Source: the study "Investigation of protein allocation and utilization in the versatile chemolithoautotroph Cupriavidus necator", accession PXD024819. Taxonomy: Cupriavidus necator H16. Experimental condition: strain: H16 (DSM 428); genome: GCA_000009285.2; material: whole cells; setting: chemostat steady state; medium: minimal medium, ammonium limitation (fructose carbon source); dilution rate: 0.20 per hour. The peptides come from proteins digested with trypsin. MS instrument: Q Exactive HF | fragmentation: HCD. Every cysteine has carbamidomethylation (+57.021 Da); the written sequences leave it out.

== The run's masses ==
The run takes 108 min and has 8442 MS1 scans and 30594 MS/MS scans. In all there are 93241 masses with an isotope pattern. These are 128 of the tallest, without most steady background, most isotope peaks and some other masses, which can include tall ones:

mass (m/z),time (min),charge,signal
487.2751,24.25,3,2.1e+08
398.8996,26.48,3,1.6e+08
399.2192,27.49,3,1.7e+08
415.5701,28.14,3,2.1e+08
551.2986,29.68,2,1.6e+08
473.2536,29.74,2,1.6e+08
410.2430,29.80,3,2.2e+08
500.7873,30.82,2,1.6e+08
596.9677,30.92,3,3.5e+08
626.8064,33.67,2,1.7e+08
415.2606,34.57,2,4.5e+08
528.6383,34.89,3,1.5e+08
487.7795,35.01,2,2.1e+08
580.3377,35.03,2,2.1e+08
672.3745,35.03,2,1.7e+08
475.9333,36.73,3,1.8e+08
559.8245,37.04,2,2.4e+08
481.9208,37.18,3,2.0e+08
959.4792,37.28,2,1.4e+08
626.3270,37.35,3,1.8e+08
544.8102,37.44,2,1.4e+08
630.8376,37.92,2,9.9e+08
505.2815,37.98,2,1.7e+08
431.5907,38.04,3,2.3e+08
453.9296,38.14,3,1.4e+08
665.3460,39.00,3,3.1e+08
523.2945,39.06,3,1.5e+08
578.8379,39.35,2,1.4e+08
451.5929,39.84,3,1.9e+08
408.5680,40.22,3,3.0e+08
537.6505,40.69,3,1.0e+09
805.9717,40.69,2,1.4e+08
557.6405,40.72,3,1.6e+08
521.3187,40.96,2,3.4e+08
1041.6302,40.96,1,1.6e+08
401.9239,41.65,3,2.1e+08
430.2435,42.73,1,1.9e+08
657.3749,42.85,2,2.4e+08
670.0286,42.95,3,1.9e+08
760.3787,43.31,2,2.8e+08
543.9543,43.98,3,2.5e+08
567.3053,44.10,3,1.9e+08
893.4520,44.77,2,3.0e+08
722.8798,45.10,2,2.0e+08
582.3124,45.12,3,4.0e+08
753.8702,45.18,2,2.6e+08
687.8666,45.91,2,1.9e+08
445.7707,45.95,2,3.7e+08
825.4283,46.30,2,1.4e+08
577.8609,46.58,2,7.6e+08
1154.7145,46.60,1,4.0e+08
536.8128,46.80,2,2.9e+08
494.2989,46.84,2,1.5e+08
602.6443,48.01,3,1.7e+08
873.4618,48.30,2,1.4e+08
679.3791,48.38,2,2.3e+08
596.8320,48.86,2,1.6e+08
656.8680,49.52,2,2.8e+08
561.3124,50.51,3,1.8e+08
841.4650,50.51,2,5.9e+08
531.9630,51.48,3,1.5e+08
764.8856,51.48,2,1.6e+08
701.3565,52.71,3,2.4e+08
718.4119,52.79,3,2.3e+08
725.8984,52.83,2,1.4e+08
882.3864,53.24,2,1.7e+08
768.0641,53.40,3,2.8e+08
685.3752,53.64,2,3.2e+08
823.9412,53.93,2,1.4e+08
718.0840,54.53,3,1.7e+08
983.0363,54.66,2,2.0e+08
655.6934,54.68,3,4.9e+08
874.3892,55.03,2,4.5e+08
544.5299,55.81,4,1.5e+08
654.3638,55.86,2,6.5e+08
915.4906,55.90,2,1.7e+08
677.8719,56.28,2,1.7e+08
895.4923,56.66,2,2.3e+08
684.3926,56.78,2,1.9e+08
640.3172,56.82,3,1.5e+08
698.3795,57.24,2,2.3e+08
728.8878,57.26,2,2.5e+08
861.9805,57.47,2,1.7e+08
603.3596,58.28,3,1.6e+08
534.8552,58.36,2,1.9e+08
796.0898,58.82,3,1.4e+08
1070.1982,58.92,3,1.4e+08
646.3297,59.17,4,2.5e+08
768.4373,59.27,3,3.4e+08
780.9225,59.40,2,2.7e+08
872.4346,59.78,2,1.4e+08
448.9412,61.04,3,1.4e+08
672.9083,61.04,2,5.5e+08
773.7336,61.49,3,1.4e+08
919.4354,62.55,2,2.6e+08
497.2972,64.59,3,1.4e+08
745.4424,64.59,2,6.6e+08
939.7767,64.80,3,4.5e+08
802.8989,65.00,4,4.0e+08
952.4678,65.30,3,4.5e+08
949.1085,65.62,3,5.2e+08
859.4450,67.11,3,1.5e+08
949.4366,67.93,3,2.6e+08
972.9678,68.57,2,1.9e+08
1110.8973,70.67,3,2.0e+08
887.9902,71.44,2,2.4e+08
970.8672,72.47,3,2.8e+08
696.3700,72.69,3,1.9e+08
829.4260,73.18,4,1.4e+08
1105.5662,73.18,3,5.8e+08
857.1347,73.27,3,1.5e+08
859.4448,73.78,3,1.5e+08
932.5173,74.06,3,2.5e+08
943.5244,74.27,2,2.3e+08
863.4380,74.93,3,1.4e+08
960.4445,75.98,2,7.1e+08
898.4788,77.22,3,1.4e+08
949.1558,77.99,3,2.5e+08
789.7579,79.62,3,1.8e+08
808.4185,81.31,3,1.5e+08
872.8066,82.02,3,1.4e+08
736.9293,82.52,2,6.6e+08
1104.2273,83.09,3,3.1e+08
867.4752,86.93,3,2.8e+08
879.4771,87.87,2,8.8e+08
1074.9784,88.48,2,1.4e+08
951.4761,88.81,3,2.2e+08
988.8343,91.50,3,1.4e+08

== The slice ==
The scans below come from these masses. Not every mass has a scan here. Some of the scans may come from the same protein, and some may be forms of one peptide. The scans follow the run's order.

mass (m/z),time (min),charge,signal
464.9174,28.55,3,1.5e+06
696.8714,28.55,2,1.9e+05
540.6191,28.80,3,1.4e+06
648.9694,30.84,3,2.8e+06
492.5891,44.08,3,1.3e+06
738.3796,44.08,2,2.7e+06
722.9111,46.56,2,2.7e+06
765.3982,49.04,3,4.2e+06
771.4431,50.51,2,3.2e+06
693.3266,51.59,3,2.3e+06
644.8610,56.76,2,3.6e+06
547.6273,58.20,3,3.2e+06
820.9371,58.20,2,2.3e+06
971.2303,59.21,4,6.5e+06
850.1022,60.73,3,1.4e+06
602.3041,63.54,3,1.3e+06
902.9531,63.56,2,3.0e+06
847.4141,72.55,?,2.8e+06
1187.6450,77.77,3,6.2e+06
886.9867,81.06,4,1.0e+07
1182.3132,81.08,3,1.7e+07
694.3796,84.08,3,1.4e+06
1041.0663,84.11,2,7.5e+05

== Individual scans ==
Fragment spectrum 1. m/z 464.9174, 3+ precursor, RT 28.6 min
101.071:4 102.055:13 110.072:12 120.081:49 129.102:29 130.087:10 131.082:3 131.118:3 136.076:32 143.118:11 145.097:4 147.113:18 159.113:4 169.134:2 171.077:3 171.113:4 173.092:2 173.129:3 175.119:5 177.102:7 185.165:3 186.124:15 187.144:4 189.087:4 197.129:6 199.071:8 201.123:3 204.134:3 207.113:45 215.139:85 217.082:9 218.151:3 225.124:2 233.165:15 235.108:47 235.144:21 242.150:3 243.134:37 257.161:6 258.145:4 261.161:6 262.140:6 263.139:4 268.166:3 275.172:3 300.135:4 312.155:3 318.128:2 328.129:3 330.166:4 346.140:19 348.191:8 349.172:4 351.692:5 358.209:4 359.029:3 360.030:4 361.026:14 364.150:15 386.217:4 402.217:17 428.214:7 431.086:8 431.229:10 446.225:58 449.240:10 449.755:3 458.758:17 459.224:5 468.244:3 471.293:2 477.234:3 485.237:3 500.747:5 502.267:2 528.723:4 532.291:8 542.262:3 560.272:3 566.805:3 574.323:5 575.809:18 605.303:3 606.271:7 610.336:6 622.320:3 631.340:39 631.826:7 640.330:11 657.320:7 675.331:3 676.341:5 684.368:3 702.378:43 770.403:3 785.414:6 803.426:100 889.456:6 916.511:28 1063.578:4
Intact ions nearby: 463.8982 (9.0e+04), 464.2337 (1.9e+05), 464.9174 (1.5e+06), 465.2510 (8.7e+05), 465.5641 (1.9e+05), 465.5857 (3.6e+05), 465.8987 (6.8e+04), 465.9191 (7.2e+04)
Peak assignments: 147.113 y1 +K, 262.140 y2 +D, 349.172 y3 +S, 446.225 y4 +P, 574.323 y5 +K, 631.340 y6 +G, 702.378 y7 +A, 351.692 y7^2, 803.426 y8 +T, 402.217 y8^2, 916.511 y9 +I, 458.758 y9^2, 1063.578 y10 +F, 532.291 y10^2, 575.809 y11^2 +S, 640.330 y12^2 +E, 243.134 b2 +IE, 330.166 b3 +S, 477.234 b4 +F, 129.102 y1-18, 130.087 y1-17, 428.214 y4-18, 684.368 y7-18, 785.414 y8-18, 449.755 y9-18^2, 566.805 y11-18^2, 225.124 b2-18, 312.155 b3-18, 459.224 b4-18, 215.139 a2, 449.240 a4, 145.097 int(TA-28), 173.092 int(TA), 186.124 int(GK), 189.087 int(ES-28), 199.071 int(ES-18), 207.113 int(SF-28), 217.082 int(ES), 233.165 int(FI-28), 235.108 int(SF), 257.161 int(AGK), 261.161 int(FI), 346.140 int(ESF-18), 348.191 int(SFI), 358.209 int(TAGK), 364.150 int(ESF), 102.055 Imm-E, 120.081 Imm-F
Top hit: IESFITAGKPSDK (almost certain, 99%)

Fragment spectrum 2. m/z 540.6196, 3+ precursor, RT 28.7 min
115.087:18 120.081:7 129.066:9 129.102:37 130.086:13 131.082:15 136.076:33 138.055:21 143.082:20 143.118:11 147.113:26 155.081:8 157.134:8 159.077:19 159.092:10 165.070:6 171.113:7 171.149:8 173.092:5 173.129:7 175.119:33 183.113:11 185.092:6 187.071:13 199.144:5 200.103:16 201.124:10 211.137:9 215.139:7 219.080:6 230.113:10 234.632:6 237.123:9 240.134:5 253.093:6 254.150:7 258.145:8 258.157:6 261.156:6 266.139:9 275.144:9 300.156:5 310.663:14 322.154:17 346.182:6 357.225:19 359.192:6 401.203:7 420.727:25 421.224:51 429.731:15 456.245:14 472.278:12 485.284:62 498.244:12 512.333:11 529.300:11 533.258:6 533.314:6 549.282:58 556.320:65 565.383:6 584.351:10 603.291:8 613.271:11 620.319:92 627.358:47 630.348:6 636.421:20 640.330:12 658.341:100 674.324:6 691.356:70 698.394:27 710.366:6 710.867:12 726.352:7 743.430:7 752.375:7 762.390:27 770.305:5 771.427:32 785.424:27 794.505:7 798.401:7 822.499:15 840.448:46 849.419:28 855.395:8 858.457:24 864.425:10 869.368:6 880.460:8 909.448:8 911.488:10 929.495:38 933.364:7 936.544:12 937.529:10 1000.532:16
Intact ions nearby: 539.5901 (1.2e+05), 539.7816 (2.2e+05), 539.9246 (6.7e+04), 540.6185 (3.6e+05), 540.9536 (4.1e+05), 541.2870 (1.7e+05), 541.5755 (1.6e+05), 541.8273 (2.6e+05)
Peak assignments: 175.119 y1 +R, 322.154 y2 +M[Oxidation], 421.224 y3 +V, 549.282 y4 +Q, 275.144 y4^2, 620.319 y5 +A, 310.663 y5^2, 691.356 y6 +A, 346.182 y6^2, 762.390 y7 +A, 849.419 y8 +S, 258.145 b2 +KE, 359.192 b3 +T, 472.278 b4 +I, 529.300 b5 +G, 658.341 b6 +E, 771.427 b7 +I, 858.457 b8 +S, 429.731 b8^2, 929.495 b9 +A, 1000.532 b10 +A, 258.157 y2-64, 357.225 y3-64, 485.284 y4-64, 556.320 y5-64, 603.291 y5-17, 627.358 y6-64, 674.324 y6-17, 698.394 y7-64, 785.424 y8-64, 240.134 b2-18, 640.330 b6-18, 840.448 b8-18, 420.727 b8-18^2, 911.488 b9-18, 456.245 b9-18^2, 630.348 a6, 743.430 a7, 115.087 int(AA-28), 131.082 int(SA-28), 143.082 int(AA), 143.118 int(IG-28), 159.077 int(SA), 171.113 int(IG), 173.129 int(IS-28), 183.113 int(IS-18), 187.071 int(GE), 200.103 int(AQ), 201.124 int(IS), 215.139 int(TI), 230.113 int(SAA), 300.156 int(IGE), 401.203 int(ETIG)
Top hit: KETIGEISAAAQVM[Oxidation]R (almost certain, 99%)

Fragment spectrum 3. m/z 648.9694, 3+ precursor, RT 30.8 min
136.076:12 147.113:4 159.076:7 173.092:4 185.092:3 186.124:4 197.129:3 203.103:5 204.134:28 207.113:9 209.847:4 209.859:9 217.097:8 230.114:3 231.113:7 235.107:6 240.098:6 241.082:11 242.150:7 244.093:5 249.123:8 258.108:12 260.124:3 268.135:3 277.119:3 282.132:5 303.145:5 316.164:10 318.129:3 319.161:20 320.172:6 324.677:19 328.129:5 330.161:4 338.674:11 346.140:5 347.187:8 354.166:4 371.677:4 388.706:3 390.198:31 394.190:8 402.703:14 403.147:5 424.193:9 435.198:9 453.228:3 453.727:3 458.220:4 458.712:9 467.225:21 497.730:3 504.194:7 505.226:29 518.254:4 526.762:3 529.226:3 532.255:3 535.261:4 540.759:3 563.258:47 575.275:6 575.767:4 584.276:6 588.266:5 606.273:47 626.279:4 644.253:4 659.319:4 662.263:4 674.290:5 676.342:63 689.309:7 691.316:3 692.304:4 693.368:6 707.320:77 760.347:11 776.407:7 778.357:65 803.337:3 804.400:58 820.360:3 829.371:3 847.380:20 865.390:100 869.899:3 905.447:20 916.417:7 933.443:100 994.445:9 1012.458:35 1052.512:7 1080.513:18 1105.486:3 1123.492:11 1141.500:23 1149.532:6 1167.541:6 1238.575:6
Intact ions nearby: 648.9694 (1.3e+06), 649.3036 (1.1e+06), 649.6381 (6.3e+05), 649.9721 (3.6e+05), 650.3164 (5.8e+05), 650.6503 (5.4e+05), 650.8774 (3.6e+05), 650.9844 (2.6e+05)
Peak assignments: 147.113 y1 +K, 204.134 y2 +G, 319.161 y3 +D, 390.198 y4 +A, 505.226 y5 +D, 606.273 y6 +T, 707.320 y7 +T, 354.166 y7^2, 778.357 y8 +A, 865.390 y9 +S, 1012.458 y10 +F, 1141.500 y11 +E, 320.172 b2 +YR, 435.198 b3 +D, 563.258 b4 +Q, 282.132 b4^2, 676.342 b5 +L, 338.674 b5^2, 804.400 b6 +Q, 402.703 b6^2, 933.443 b7 +E, 467.225 b7^2, 1080.513 b8 +F, 540.759 b8^2, 1167.541 b9 +S, 584.276 b9^2, 1238.575 b10 +A, 186.124 y2-18, 588.266 y6-18, 689.309 y7-18, 760.347 y8-18, 847.380 y9-18, 424.193 y9-18^2, 994.445 y10-18, 497.730 y10-18^2, 1123.492 y11-18, 626.279 y12-18^2, 303.145 b2-17, 659.319 b5-17, 330.161 b5-17^2, 394.190 b6-17^2, 916.417 b7-17, 458.220 b7-18^2, 458.712 b7-17^2, 1149.532 b9-18, 575.275 b9-18^2, 575.767 b9-17^2, 535.261 a4, 776.407 a6, 905.447 a7, 1052.512 a8, 159.076 int(SA), 173.092 int(AT), 185.092 int(TT-18), 203.103 int(TT), 207.113 int(FS-28), 217.097 int(FS-18), 230.114 int(QE-28), 235.107 int(FS), 240.098 int(QE-18), 242.150 int(QL), 244.093 int(DQ), 249.123 int(EF-28), 258.108 int(QE), 260.124 int(SAT), 277.119 int(EF), 318.129 int(TTD), 403.147 int(TDAD), 136.076 Imm-Y
Top hit: YRDQLQEFSATTDADGK (almost certain, 99%)

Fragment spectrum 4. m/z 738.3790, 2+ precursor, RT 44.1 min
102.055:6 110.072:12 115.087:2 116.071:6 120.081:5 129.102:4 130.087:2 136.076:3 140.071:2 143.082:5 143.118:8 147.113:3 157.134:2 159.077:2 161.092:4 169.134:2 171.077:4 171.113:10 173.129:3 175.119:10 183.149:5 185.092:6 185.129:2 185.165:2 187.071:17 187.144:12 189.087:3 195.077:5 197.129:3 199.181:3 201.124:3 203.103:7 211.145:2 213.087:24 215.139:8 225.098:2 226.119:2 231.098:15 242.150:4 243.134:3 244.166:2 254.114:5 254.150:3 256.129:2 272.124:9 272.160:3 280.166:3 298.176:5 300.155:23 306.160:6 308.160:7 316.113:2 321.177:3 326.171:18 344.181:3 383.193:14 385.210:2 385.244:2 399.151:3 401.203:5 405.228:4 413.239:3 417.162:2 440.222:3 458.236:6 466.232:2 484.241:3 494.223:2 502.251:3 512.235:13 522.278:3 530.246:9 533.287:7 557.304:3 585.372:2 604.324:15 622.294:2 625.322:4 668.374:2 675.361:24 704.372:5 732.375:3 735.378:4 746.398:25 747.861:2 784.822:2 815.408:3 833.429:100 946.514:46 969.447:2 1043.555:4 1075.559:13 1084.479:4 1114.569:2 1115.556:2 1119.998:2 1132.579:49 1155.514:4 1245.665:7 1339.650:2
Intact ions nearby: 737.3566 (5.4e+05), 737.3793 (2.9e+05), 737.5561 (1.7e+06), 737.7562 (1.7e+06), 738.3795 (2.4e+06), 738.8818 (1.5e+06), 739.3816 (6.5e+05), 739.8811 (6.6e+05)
Peak assignments: 175.119 y1 +R, 306.160 y2 +M, 405.228 y3 +V, 533.287 y4 +Q, 604.324 y5 +A, 675.361 y6 +A, 746.398 y7 +A, 833.429 y8 +S, 946.514 y9 +I, 1075.559 y10 +E, 1132.579 y11 +G, 1245.665 y12 +I, 231.098 b2 +ET, 344.181 b3 +I, 401.203 b4 +G, 530.246 b5 +E, 1114.569 y11-18, 1115.556 y11-17, 213.087 b2-18, 326.171 b3-18, 383.193 b4-18, 512.235 b5-18, 625.322 b6-18, 102.055 a1, 203.103 a2, 502.251 a5, 115.087 int(AA-28), 143.082 int(AA), 143.118 int(IG-28), 159.077 int(SA), 171.113 int(IG), 173.129 int(IS-28), 187.071 int(GE), 187.144 int(TI-28), 197.129 int(TI-18), 201.124 int(IS), 215.139 int(TI), 243.134 int(EI), 254.150 int(TIG-18), 272.160 int(TIG), 300.155 int(IGE), 413.239 int(IGEI)
Top hit: ETIGEISAAAQVMR (almost certain, 99%)

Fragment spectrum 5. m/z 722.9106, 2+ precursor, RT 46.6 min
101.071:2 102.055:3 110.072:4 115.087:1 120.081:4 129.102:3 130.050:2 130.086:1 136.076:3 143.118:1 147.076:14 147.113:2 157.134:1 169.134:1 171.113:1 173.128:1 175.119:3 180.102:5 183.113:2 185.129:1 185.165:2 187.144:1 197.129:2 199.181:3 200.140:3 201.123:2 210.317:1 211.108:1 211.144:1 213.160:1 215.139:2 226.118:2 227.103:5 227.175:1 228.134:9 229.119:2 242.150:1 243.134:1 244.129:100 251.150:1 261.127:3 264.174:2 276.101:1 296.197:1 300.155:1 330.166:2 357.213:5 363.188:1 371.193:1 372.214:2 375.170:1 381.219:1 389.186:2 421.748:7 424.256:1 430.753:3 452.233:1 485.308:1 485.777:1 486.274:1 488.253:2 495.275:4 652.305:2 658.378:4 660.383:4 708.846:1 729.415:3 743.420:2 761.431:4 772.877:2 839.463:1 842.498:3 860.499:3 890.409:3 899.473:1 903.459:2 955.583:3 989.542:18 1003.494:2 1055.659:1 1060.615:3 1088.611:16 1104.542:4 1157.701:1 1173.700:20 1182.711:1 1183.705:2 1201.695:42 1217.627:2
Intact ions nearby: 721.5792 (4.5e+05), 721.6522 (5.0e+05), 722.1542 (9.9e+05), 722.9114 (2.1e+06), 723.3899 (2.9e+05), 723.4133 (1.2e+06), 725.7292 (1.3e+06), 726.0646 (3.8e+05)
Peak assignments: 147.076 y1 +Q, 244.129 y2 +P, 357.213 y3 +L, 660.383 b6, 761.431 b7 +T, 381.219 b7^2, 860.499 b8 +V, 430.753 b8^2, 989.542 b9 +E, 495.275 b9^2, 1088.611 b10 +V, 1201.695 b11 +L, 130.050 y1-17, 226.118 y2-18, 227.103 y2-17, 743.420 b7-18, 372.214 b7-18^2, 421.748 b8-18^2, 486.274 b9-18^2, 1060.615 a10, 1173.700 a11, 143.118 int(AV-28), 171.113 int(AV), 173.128 int(VT-28), 183.113 int(VT-18), 185.165 int(VL-28), 201.123 int(VT), 211.108 int(VE-18), 211.144 int(LP), 213.160 int(VL), 229.119 int(VE), 330.166 int(TVE), 101.071 Imm-Q, 102.055 Imm-E, 136.076 Imm-Y
Top hit: RAVYAVTVEVLPQ (almost certain, 99%)
Probable second peptide in the scan: LM[Oxidation]QVLLAPVVSEK (2+), giving 147.113 y1, 261.127 b2, 363.188 y3, 389.186 b3, 488.253 b4, 658.378 y6, 729.415 y7, 842.498 y8, 955.583 y9, 1182.711 y11

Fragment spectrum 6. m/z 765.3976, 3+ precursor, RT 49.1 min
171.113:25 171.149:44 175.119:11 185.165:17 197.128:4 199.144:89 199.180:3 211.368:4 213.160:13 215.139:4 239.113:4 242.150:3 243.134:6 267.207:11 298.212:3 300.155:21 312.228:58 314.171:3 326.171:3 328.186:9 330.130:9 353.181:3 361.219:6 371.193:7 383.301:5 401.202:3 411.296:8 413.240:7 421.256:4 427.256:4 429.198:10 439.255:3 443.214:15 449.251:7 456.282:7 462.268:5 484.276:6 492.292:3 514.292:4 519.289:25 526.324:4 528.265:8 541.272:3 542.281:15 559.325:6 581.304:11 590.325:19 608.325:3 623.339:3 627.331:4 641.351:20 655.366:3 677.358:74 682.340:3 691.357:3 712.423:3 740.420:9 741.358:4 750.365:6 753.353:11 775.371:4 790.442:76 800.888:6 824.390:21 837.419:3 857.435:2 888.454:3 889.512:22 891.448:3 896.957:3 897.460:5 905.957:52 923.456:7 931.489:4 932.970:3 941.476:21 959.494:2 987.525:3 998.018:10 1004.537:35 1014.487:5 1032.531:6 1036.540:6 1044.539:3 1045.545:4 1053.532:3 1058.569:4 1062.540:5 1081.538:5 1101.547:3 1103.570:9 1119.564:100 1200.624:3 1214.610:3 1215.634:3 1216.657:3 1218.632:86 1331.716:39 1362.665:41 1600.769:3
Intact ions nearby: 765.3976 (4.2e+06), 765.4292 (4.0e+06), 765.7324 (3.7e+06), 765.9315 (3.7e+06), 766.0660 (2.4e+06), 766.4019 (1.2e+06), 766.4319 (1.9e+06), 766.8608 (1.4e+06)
Peak assignments: 175.119 y1 +R, 581.304 y5, 753.353 y7 +GD, 824.390 y8 +A, 923.456 y9 +V, 1036.540 y10 +L, 1362.665 y13 +PND, 750.365 y14^2 +H, 1600.769 y15 +T, 800.888 y15^2, 905.957 y17^2 +PI, 941.476 y18^2 +A, 998.018 y19^2 +L, 1062.540 y20^2 +E, 171.113 b2 +GL, 300.155 b3 +E, 413.240 b4 +L, 484.276 b5 +A, 741.358 y14-18^2, 896.957 y17-18^2, 932.970 y18-17^2, 1053.532 y20-18^2, 677.358 b13-18^2, 456.282 a5, 314.171 int(ELA), 328.186 int(DLV), 427.256 int(LELA), 449.251 int(PITH), 897.460 y17-18^2 M+1
Top hit: GLELAPITHPNDLVAGDTASFR (almost certain, 99%)
Probable second peptide in the scan: VVIVDDVISAGTSVR (2+), giving 199.144 b2, 312.228 b3, 361.219 y3, 411.296 b4, 462.268 y4, 519.289 y5, 526.324 b5, 590.325 y6, 641.351 b6, 740.420 b7, 790.442 y8, 889.512 y9, 1004.537 y10, 1119.564 y11, 1218.632 y12, 1331.716 y13

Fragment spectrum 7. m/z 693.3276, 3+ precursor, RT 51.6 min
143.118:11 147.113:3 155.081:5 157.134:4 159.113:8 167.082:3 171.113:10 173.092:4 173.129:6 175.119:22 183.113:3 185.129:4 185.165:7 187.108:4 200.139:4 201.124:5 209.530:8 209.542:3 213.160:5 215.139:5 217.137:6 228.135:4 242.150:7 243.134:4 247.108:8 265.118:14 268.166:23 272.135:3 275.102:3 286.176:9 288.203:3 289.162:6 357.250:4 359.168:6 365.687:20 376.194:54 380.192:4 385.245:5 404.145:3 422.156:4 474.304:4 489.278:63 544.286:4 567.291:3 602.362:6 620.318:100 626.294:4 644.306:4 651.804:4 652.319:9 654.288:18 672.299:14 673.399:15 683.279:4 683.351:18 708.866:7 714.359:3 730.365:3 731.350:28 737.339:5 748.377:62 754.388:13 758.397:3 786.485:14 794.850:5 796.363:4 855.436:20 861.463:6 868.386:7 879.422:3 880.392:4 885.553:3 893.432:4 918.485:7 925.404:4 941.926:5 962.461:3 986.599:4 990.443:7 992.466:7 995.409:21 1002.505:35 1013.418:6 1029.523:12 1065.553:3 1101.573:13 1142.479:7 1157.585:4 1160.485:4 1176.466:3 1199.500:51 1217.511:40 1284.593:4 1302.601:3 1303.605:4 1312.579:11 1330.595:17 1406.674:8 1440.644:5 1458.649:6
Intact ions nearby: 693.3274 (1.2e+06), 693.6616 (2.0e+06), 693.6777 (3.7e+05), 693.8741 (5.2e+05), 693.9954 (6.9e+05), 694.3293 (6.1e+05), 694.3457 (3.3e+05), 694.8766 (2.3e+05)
Peak assignments: 175.119 y1 +R, 289.162 y2 +N, 376.194 y3 +S, 489.278 y4 +I, 620.318 y5 +M, 748.377 y6 +Q, 861.463 y7 +L, 918.485 y8 +G, 1065.553 y9 +F, 1406.674 y12 +PED, 893.432 y15^2 +EIH, 422.156 b3 +EYE, 672.299 b5 +IH, 1013.418 b8 +PED, 1160.485 b9 +F, 1217.511 b10 +G, 1330.595 b11 +L, 1458.649 b12 +Q, 272.135 y2-17, 359.168 y3-17, 730.365 y6-18, 731.350 y6-17, 365.687 y6-18^2, 275.102 b2-18, 404.145 b3-18, 654.288 b5-18, 995.409 b8-18, 1142.479 b9-18, 1199.500 b10-18, 1312.579 b11-18, 1440.644 b12-18, 265.118 a2, 644.306 a5, 1302.601 a11, 143.118 int(GL-28), 171.113 int(GL), 173.129 int(IS-28), 183.113 int(IS-18), 201.124 int(IS), 215.139 int(EI-28), 242.150 int(LQ), 243.134 int(EI), 380.192 int(EIH), 1303.605 a11 M+1
Top hit: EYEIHPEDFGLQMISNR (almost certain, 99%)

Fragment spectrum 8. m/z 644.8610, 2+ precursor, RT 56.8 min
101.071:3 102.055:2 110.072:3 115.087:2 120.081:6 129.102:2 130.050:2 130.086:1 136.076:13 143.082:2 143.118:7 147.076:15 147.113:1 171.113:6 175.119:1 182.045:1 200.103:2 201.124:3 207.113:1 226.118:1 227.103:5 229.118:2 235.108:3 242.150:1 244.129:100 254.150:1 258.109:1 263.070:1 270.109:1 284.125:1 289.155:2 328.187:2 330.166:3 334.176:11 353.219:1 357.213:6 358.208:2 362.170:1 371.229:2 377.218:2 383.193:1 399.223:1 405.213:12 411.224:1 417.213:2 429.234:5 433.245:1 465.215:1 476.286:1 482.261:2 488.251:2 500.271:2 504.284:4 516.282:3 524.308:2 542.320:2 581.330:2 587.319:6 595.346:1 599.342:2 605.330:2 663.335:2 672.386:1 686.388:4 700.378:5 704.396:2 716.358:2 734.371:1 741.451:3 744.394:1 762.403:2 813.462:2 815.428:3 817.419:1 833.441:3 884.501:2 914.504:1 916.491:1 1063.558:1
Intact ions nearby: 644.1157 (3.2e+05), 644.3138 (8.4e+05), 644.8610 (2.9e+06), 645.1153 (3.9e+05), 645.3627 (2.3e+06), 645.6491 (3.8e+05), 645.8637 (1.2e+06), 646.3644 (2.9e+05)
Relative to scan 5, this peptide measures about 156.10 Da lighter. Recurring here: that scan's y1, y2 and y3. Moved by the same mass: scan 5's b6 to 504.284 (b5 here), b7 to 605.330 (b6 here), b8 to 704.396 (b7 here), b9 to 833.441 (b8 here).
Peak assignments: 147.076 y1 +Q, 244.129 y2 +P, 357.213 y3 +L, 884.501 y8, 171.113 b2 +AV, 334.176 b3 +Y, 405.213 b4 +A, 504.284 b5 +V, 605.330 b6 +T, 704.396 b7 +V, 833.441 b8 +E, 130.050 y1-17, 226.118 y2-18, 227.103 y2-17, 587.319 b6-18, 686.388 b7-18, 815.428 b8-18, 914.504 b9-18, 143.118 a2, 377.218 a4, 476.286 a5, 201.124 int(VT), 207.113 int(YA-28), 229.118 int(VE), 235.108 int(YA), 328.187 int(VEV), 330.166 int(TVE), 371.229 int(AVTV), 429.234 int(VTVE), 433.245 int(VYAV), 101.071 Imm-Q, 102.055 Imm-E, 136.076 Imm-Y
Top hit: AVYAVTVEVLPQ (almost certain, 99%)

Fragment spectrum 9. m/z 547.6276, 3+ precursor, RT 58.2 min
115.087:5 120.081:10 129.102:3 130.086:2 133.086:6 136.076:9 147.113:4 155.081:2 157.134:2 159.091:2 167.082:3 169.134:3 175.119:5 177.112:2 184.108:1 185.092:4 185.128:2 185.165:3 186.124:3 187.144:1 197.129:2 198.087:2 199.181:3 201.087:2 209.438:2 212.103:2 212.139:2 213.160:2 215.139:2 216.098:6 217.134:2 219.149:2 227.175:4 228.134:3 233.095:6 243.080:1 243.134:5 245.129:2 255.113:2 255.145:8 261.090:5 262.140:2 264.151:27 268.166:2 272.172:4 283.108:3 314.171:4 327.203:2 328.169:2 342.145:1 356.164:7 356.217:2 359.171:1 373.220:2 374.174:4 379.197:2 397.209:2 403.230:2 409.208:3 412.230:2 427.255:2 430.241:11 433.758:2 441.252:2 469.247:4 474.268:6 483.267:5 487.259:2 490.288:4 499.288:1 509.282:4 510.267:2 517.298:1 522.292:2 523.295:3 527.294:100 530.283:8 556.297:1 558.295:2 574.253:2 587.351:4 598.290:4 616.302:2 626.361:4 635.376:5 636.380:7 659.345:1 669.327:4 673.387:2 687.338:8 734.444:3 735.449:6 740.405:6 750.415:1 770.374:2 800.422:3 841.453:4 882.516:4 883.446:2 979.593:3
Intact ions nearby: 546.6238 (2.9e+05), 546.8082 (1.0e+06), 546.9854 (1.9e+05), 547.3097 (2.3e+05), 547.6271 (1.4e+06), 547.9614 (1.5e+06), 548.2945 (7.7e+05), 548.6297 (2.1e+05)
Peak assignments: 175.119 y1 +R, 272.172 y2 +P, 373.220 y3 +T, 430.241 y4 +G, 527.294 y5 +P, 264.151 y5^2, 626.361 y6 +V, 740.405 y7 +N, 841.453 y8 +T, 261.090 b2 +EM, 374.174 b3 +L, 487.259 b4 +L, 616.302 b5 +E, 687.338 b6 +A, 800.422 b7 +L, 255.145 y2-17, 412.230 y4-18, 509.282 y5-18, 510.267 y5-17, 243.080 b2-18, 356.164 b3-18, 469.247 b4-18, 598.290 b5-18, 669.327 b6-18, 233.095 a2, 659.345 a6, 155.081 int(PG), 157.134 int(AL-28), 169.134 int(VP-28), 185.128 int(AL), 187.144 int(LT-28), 197.129 int(VP), 198.087 int(TN-18), 199.181 int(LL-28), 201.087 int(EA), 215.139 int(LT), 216.098 int(TN), 227.175 int(LL), 243.134 int(LE), 314.171 int(LEA), 356.217 int(LLE), 427.255 int(LLEA)
Top hit: EMLLEALTNVPGTPR (almost certain, 99%)

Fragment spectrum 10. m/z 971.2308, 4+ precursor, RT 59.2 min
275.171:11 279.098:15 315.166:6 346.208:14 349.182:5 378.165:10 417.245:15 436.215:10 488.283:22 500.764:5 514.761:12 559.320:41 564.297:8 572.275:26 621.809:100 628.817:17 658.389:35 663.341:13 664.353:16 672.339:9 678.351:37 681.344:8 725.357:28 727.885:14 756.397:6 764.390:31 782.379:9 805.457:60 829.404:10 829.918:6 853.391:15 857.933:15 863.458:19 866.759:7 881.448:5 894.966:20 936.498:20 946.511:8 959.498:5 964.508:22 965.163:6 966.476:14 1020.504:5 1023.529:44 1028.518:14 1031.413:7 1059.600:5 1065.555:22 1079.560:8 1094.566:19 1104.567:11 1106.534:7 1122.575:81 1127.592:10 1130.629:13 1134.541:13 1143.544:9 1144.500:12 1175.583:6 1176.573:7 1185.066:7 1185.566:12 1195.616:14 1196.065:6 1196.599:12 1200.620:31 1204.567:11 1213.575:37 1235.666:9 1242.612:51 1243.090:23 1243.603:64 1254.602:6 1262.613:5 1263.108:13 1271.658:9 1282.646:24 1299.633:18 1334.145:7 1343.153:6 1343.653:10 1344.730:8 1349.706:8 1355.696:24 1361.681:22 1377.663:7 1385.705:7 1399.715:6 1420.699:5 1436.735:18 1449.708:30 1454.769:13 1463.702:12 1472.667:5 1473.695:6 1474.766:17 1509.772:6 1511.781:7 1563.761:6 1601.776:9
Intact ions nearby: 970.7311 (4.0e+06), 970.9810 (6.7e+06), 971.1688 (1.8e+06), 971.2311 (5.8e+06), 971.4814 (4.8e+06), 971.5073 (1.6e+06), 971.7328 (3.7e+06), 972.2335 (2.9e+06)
Peak assignments: 275.171 y3 +GAK, 346.208 y4 +A, 417.245 y5 +A, 488.283 y6 +A, 559.320 y7 +A, 658.389 y8 +V, 805.457 y9 +F, 936.498 y10 +M, 1023.529 y11 +S, 1094.566 y12 +A, 1195.616 y13 +T, 1282.646 y14 +S, 1509.772 y16 +NI, 1134.541 y24^2, 1185.066 y25^2 +T, 1213.575 y26^2 +G, 1263.108 y27^2 +V, 881.448 b8, 1028.518 b9 +F, 514.761 b9^2, 1127.592 b10 +V, 564.297 b10^2, 1242.612 b11 +D, 621.809 b11^2, 1355.696 b12 +I, 678.351 b12^2, 1454.769 b13 +V, 727.885 b13^2, 1511.781 b14 +G, 756.397 b14^2, 1243.090 b24^2, 1299.633 b25^2 +I, 866.759 b25^3, 1343.153 b26^2 +S, 1204.567 y26-18^2, 1254.602 y27-17^2, 1334.145 b26-18^2, 1463.702 b29-18^2, 966.476 p-17^4, 315.166 int(NIS), 1185.566 y25^2 M+1, 1243.603 b24^2 M+1, 1343.653 b26^2 M+1
Top hit: VPVADRENFVDIVGTGGDGSHTFNISTASMFVAAAAGAK picked at isotope +2 (almost certain, 99%)

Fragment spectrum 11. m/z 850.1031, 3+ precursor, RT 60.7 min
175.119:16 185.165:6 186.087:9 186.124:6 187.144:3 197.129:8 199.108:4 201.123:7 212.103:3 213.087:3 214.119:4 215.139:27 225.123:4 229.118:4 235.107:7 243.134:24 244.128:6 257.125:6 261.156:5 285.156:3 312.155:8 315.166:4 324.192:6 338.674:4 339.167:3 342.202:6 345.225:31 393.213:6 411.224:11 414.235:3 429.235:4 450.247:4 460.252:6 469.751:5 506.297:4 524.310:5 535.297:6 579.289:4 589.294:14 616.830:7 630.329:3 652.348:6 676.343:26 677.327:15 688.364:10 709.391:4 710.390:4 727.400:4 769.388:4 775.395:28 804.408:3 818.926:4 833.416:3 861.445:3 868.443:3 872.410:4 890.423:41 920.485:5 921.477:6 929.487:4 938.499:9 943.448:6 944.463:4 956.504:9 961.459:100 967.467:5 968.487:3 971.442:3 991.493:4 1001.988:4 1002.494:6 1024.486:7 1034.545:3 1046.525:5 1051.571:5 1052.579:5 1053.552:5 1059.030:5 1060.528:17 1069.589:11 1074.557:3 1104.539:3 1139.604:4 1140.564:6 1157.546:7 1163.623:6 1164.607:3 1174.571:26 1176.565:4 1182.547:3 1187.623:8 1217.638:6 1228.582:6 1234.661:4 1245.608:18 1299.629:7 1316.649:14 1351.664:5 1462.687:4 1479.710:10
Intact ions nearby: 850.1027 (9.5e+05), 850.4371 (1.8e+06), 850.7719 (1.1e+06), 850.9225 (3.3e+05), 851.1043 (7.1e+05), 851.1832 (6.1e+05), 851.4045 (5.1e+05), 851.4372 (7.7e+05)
Peak assignments: 175.119 y1 +R, 345.225 y3 +GI, 460.252 y4 +D, 589.294 y5 +E, 688.364 y6 +V, 775.395 y7 +S, 890.423 y8 +D, 961.459 y9 +A, 1060.528 y10 +V, 1174.571 y11 +N, 1245.608 y12 +A, 1316.649 y13 +A, 1479.710 y14 +Y, 769.388 y23^3, 243.134 b2 +EI, 342.202 b3 +V, 429.235 b4 +S, 727.400 b7 +LNA, 956.504 b10 +GTA, 1069.589 b11 +L, 872.410 y8-18, 943.448 y9-18, 1157.546 y11-17, 1228.582 y12-17, 1299.629 y13-17, 1462.687 y14-17, 225.123 b2-18, 324.192 b3-18, 411.224 b4-18, 524.310 b5-18, 709.391 b7-18, 868.443 b9-17, 938.499 b10-18, 1051.571 b11-18, 215.139 a2, 186.087 int(NA), 186.124 int(NV-28), 201.123 int(SL), 214.119 int(NV), 229.118 int(VE), 235.107 int(YA), 257.125 int(AAN), 285.156 int(ANV), 315.166 int(SLN), 414.235 int(VSLN), 1052.579 b11-18 M+1
Top hit: EIVSLNAGTALYAANVADSVEDGIR (almost certain, 99%)

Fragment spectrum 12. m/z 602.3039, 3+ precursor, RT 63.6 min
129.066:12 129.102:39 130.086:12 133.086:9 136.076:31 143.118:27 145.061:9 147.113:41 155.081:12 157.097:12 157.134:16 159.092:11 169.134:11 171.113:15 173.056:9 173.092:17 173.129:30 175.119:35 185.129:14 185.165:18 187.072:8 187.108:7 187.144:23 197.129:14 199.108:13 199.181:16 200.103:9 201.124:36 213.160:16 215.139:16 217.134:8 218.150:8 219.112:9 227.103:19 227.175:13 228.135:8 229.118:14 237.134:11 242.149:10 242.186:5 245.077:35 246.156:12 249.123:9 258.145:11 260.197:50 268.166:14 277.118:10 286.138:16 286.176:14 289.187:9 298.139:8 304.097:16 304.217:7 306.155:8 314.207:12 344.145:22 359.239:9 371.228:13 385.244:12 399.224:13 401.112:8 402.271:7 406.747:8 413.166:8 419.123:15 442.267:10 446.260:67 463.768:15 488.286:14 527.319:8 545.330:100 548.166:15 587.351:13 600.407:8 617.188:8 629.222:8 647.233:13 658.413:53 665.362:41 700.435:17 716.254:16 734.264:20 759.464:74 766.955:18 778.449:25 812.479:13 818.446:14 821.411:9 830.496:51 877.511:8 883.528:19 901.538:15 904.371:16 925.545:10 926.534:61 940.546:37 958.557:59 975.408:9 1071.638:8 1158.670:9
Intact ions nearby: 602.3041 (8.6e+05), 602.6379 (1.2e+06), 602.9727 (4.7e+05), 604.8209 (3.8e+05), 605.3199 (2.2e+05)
Peak assignments: 147.113 y1 +K, 260.197 y2 +L, 446.260 y4 +GE, 545.330 y5 +V, 658.413 y6 +L, 759.464 y7 +T, 830.496 y8 +A, 901.538 y9 +A, 958.557 y10 +G, 1071.638 y11 +L, 1158.670 y12 +S, 173.056 b2 +DG, 304.097 b3 +M, 419.123 b4 +D, 548.166 b5 +E, 647.233 b6 +V, 734.264 b7 +S, 904.371 b9 +LG, 975.408 b10 +A, 129.102 y1-18, 130.086 y1-17, 242.186 y2-18, 371.228 y3-18, 527.319 y5-18, 812.479 y8-18, 406.747 y8-18^2, 883.528 y9-18, 442.267 y9-18^2, 940.546 y10-18, 401.112 b4-18, 629.222 b6-18, 716.254 b7-18, 145.061 a2, 129.066 int(GA), 143.118 int(LG-28), 155.081 int(AT-18), 157.097 int(VG), 171.113 int(LG), 173.092 int(AT), 173.129 int(SL-28), 185.165 int(LV-28), 187.072 int(GE), 187.108 int(VS), 187.144 int(TL-28), 197.129 int(TL-18), 200.103 int(GAA), 201.124 int(SL), 213.160 int(LV), 215.139 int(TL), 229.118 int(EV), 242.149 int(LGA), 245.077 int(DE), 258.145 int(SLG), 268.166 int(ATL-18), 286.138 int(VGE), 286.176 int(ATL), 314.207 int(TLV), 344.145 int(DEV), 385.244 int(ATLV), 399.224 int(LVGE)
Top hit: DGMDEVSLGAATLVGELK (almost certain, 99%)

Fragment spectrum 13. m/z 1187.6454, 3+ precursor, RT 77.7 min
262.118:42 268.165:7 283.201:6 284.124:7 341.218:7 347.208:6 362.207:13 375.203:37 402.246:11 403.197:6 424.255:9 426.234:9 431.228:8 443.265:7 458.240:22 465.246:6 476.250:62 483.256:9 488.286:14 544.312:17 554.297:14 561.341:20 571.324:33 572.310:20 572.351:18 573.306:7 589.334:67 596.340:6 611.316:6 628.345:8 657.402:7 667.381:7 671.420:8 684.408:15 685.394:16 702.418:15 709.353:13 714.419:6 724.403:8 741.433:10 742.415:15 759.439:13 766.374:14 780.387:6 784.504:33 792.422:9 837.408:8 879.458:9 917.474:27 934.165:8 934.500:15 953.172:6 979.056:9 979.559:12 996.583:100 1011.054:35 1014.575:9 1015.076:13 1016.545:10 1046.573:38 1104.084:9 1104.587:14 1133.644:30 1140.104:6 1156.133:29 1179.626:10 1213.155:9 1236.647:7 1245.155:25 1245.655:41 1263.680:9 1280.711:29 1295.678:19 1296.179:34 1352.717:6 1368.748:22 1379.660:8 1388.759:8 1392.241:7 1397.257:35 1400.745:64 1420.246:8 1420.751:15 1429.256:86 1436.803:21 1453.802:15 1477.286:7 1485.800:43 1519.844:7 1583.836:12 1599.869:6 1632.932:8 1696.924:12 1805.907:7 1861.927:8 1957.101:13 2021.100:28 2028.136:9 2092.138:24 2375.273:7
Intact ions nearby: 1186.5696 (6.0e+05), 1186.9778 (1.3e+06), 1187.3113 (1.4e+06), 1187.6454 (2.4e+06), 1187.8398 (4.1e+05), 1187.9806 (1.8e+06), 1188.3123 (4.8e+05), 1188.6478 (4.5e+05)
Peak assignments: 402.246 y3 +QVR, 572.351 y5 +GI, 671.420 y6 +V, 784.504 y7 +L, 996.583 y9 +PD, 1133.644 y10 +H, 1280.711 y11 +F, 1436.803 y13 +GV, 1583.836 y14 +M[Oxidation], 792.422 y14^2, 1696.924 y15 +L, 2021.100 y18 +PNI, 1011.054 y18^2, 2092.138 y19 +A, 1046.573 y19^2, 1104.084 y20^2 +D, 2375.273 y22 +PA, 1245.155 y23^2 +N, 1295.678 y24^2 +T, 1400.745 y26^2 +PL, 1429.256 y27^2 +G, 1485.800 y28^2 +L, 362.207 b3 +TIF, 476.250 b4 +N, 589.334 b5 +I, 702.418 b6 +L, 759.439 b7 +G, 979.559 y9-17, 1263.680 y11-17, 1519.844 y14-64, 1632.932 y15-64, 1957.101 y18-64, 979.056 y18-64^2, 2028.136 y19-64, 1014.575 y19-64^2, 1179.626 y22-17^2, 1213.155 y23-64^2, 1236.647 y23-17^2, 1368.748 y26-64^2, 1392.241 y26-17^2, 1397.257 y27-64^2, 1420.246 y27-18^2, 1420.751 y27-17^2, 1453.802 y28-64^2, 1477.286 y28-17^2, 458.240 b4-18, 571.324 b5-18, 572.310 b5-17, 684.408 b6-18, 685.394 b6-17, 741.433 b7-18, 742.415 b7-17, 561.341 a5, 262.118 int(FN), 268.165 int(LGP), 284.124 int(PAD), 341.218 int(NIL), 375.203 int(IFN), 426.234 int(PLTN), 488.286 int(IFNI), 1015.076 y19-64^2 M+1, 1104.587 y20^2 M+1, 1245.655 y23^2 M+1, 1296.179 y24^2 M+1
Top hit: TIFNILGPLTNPADAPNILM[Oxidation]GVFHPDLVGIQVR picked at isotope +2 (almost certain, 99%)

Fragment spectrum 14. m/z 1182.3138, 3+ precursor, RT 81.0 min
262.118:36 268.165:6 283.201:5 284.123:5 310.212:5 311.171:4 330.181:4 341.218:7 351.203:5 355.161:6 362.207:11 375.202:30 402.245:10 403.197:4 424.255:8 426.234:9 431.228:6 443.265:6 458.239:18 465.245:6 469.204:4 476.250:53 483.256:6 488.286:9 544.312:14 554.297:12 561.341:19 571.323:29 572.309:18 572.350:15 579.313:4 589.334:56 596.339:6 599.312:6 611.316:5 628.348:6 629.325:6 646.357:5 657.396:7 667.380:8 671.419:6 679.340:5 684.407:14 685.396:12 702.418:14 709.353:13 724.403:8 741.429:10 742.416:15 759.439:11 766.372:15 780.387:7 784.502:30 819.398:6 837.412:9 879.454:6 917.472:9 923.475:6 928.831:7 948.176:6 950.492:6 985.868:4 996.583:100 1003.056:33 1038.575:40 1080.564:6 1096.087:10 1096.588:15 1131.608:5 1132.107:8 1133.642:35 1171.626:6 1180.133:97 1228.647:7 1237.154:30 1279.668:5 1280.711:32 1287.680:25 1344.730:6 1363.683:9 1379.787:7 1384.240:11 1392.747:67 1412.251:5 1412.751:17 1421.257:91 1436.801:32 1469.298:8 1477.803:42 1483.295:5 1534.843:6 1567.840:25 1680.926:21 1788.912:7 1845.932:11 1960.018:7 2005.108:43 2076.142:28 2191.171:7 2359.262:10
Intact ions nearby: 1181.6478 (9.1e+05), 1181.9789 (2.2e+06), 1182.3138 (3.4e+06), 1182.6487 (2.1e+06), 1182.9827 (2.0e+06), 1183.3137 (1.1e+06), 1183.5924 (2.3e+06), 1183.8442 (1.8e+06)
Peak assignments: 402.245 y3 +QVR, 572.350 y5 +GI, 671.419 y6 +V, 784.502 y7 +L, 996.583 y9 +PD, 1133.642 y10 +H, 1280.711 y11 +F, 1379.787 y12 +V, 1436.801 y13 +G, 1567.840 y14 +M, 1680.926 y15 +L, 2005.108 y18 +PNI, 1003.056 y18^2, 2076.142 y19 +A, 1038.575 y19^2, 2191.171 y20 +D, 1096.087 y20^2, 1131.608 y21^2 +A, 2359.262 y22 +P, 1180.133 y22^2, 1237.154 y23^2 +N, 1287.680 y24^2 +T, 1392.747 y26^2 +PL, 1421.257 y27^2 +G, 1477.803 y28^2 +L, 362.207 b3 +TIF, 476.250 b4 +N, 589.334 b5 +I, 702.418 b6 +L, 759.439 b7 +G, 1171.626 y22-17^2, 1228.647 y23-17^2, 1384.240 y26-17^2, 1412.251 y27-18^2, 1412.751 y27-17^2, 1469.298 y28-17^2, 458.239 b4-18, 571.323 b5-18, 572.309 b5-17, 684.407 b6-18, 685.396 b6-17, 741.429 b7-18, 742.416 b7-17, 561.341 a5, 262.118 int(FN), 268.165 int(LGP), 284.123 int(PAD), 341.218 int(NIL), 355.161 int(PADA), 375.202 int(IFN), 426.234 int(PLTN), 488.286 int(IFNI), 1096.588 y20^2 M+1, 1132.107 y21^2 M+1
Top hit: TIFNILGPLTNPADAPNILMGVFHPDLVGIQVR picked at isotope +2 (almost certain, 99%)

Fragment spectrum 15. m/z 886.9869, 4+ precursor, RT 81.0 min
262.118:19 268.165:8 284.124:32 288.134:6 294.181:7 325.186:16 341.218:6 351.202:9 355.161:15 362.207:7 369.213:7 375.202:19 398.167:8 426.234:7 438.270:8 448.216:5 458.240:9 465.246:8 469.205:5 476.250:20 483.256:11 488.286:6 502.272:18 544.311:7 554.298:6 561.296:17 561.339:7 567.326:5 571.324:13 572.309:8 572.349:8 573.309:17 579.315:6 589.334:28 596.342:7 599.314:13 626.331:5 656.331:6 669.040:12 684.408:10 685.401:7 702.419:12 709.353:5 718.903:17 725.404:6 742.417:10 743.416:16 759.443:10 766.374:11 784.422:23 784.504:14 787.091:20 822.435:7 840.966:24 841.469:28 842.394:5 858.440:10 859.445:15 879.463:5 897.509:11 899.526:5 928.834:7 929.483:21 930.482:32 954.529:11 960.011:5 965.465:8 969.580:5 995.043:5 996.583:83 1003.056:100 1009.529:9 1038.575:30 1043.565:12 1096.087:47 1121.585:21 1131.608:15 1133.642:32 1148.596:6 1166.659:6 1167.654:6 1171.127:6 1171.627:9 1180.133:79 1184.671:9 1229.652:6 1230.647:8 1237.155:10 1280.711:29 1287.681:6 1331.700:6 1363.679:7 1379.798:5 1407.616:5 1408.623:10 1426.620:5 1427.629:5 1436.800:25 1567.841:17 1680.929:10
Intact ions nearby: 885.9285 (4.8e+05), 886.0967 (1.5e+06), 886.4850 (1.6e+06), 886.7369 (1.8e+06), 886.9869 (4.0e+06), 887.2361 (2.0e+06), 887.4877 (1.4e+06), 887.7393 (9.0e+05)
Peak assignments: 572.349 y5, 784.504 y7 +LV, 899.526 y8 +D, 996.583 y9 +P, 1133.642 y10 +H, 567.326 y10^2, 1280.711 y11 +F, 1436.800 y13 +GV, 718.903 y13^2, 1567.841 y14 +M, 784.422 y14^2, 1680.929 y15 +L, 840.966 y15^2, 897.509 y16^2 +I, 954.529 y17^2 +N, 1003.056 y18^2 +P, 669.040 y18^3, 1038.575 y19^2 +A, 1096.087 y20^2 +D, 1131.608 y21^2 +A, 1180.133 y22^2 +P, 787.091 y22^3, 1237.155 y23^2 +N, 1287.681 y24^2 +T, 928.834 y26^3 +PL, 362.207 b3 +TIF, 476.250 b4 +N, 589.334 b5 +I, 702.419 b6 +L, 759.443 b7 +G, 969.580 b9 +PL, 1184.671 b11 +TN, 1171.127 y22-18^2, 1171.627 y22-17^2, 458.240 b4-18, 571.324 b5-18, 572.309 b5-17, 684.408 b6-18, 742.417 b7-17, 1166.659 b11-18, 561.339 a5, 262.118 int(FN), 268.165 int(LGP), 284.124 int(PAD), 325.186 int(PNI), 341.218 int(NIL), 355.161 int(PADA), 369.213 int(GPLT), 375.202 int(IFN), 398.167 int(NPAD), 426.234 int(PLTN), 438.270 int(PNIL), 488.286 int(IFNI), 626.331 int(PNILMG), 573.309 b5-17 M+1, 743.416 b7-17 M+1, 841.469 y15^2 M+1, 1167.654 b11-18 M+1
Top hit: TIFNILGPLTNPADAPNILMGVFHPDLVGIQVR picked at isotope +2 (almost certain, 99%)

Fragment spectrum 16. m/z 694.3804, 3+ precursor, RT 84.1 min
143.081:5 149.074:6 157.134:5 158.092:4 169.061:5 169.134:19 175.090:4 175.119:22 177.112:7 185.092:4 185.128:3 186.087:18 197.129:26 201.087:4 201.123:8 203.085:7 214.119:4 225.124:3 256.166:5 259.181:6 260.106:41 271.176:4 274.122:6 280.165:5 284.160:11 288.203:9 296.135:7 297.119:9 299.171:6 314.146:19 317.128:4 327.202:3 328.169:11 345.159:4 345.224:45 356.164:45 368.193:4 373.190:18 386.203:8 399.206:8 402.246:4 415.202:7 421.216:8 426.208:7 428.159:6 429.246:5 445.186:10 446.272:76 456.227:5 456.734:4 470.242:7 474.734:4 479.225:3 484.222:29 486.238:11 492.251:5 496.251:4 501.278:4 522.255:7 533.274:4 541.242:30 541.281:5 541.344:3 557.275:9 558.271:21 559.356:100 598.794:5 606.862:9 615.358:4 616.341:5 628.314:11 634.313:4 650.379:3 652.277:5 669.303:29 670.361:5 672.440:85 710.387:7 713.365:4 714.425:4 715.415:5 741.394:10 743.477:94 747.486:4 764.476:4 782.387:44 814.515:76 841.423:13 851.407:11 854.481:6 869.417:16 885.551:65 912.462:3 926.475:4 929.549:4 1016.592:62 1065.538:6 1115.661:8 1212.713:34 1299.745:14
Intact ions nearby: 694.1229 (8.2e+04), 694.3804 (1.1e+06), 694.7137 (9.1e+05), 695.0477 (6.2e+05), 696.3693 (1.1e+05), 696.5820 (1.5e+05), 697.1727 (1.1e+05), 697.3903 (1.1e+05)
Peak assignments: 175.119 y1 +R, 288.203 y2 +L, 345.224 y3 +G, 446.272 y4 +T, 559.356 y5 +L, 672.440 y6 +I, 743.477 y7 +A, 814.515 y8 +A, 885.551 y9 +A, 1016.592 y10 +M, 1115.661 y11 +V, 1212.713 y12 +P, 606.862 y12^2, 1299.745 y13 +S, 650.379 y13^2, 225.124 b2 +[Gln->pyro-Glu]-QI, 356.164 b3 +M, 484.222 b4 +Q, 541.242 b5 +G, 669.303 b6 +Q, 782.387 b7 +I, 869.417 b8 +S, 1065.538 b10 +PV, 158.092 y1-17, 271.176 y2-17, 429.246 y4-17, 541.344 y5-18, 854.481 y17-18^2, 652.277 b6-17, 851.407 b8-18, 197.129 a2, 328.169 a3, 456.227 a4, 841.423 a8, 143.081 int(AA), 157.134 int(AI-28), 175.090 int(MA-28), 185.092 int(SP), 185.128 int(AI), 186.087 int(QG), 201.123 int(IS), 203.085 int(MA), 214.119 int(AAA), 256.166 int(AAI), 260.106 int(MQ), 274.122 int(MAA), 284.160 int(SPV), 299.171 int(GQI), 314.146 int(QGQ), 317.128 int(MQG), 327.202 int(AAAI), 345.159 int(MAAA), 373.190 int(IMQ), 386.203 int(GQIS), 399.206 int(PVMA), 415.202 int(SPVM), 445.186 int(MQGQ), 470.242 int(PVMAA), 541.281 int(PVMAAA)
Top hit: [Gln->pyro-Glu]-QIMQGQISPVMAAAILTGLR (almost certain, 99%)

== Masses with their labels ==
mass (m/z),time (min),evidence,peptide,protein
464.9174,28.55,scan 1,IESFITAGKPSDK,"ABC-type transporter, periplasmic component (Q0JY90)"
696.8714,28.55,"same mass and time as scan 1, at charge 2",IESFITAGKPSDK,"ABC-type transporter, periplasmic component (Q0JY90)"
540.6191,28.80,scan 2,KETIGEISAAAQVM[Oxidation]R,trpD
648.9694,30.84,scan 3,YRDQLQEFSATTDADGK,"ABC-type transporter, periplasmic component (Q0JY90)"
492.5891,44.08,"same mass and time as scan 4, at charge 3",ETIGEISAAAQVMR,trpD
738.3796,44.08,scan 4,ETIGEISAAAQVMR,trpD
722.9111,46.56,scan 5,RAVYAVTVEVLPQ,"ABC-type transporter, periplasmic component (Q0JY90)"
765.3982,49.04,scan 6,GLELAPITHPNDLVAGDTASFR,"ABC-type transporter, periplasmic component (Q0JY90)"
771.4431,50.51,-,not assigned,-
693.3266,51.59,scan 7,EYEIHPEDFGLQMISNR,trpD
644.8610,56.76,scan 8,AVYAVTVEVLPQ,"ABC-type transporter, periplasmic component (Q0JY90)"
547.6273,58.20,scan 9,EMLLEALTNVPGTPR,trpD
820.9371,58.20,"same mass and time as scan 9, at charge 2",EMLLEALTNVPGTPR,trpD
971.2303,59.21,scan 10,VPVADRENFVDIVGTGGDGSHTFNISTASMFVAAAAGAK picked at isotope +2,trpD
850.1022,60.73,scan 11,EIVSLNAGTALYAANVADSVEDGIR,trpD
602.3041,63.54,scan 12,DGMDEVSLGAATLVGELK,trpD
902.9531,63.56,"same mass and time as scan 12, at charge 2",DGMDEVSLGAATLVGELK,trpD
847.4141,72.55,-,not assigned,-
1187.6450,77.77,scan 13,TIFNILGPLTNPADAPNILM[Oxidation]GVFHPDLVGIQVR picked at isotope +2,trpD
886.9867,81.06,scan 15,TIFNILGPLTNPADAPNILMGVFHPDLVGIQVR picked at isotope +2,trpD
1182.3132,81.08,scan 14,TIFNILGPLTNPADAPNILMGVFHPDLVGIQVR picked at isotope +2,trpD
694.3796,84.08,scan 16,[Gln->pyro-Glu]-QIMQGQISPVMAAAILTGLR,trpD
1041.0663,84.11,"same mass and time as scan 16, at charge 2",[Gln->pyro-Glu]-QIMQGQISPVMAAAILTGLR,trpD

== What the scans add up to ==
- Scans 1, 3, 5, 6 and 8: 5 peptides of ABC-type transporter, periplasmic component (H16_B2502, Q0JY90). These scans cover residues 157-169, 177-198, 220-236 and 267-279 of its 279 residues.
- Scans 2, 4, 7, 9, 10, 11, 12, 13, 14, 15 and 16: 9 peptides of Anthranilate phosphoribosyltransferase (trpD, Q0K6I1). These scans cover residues 28-47, 50-64, 70-108, 176-208, 225-242, 248-264 and 276-315 of its 341 residues.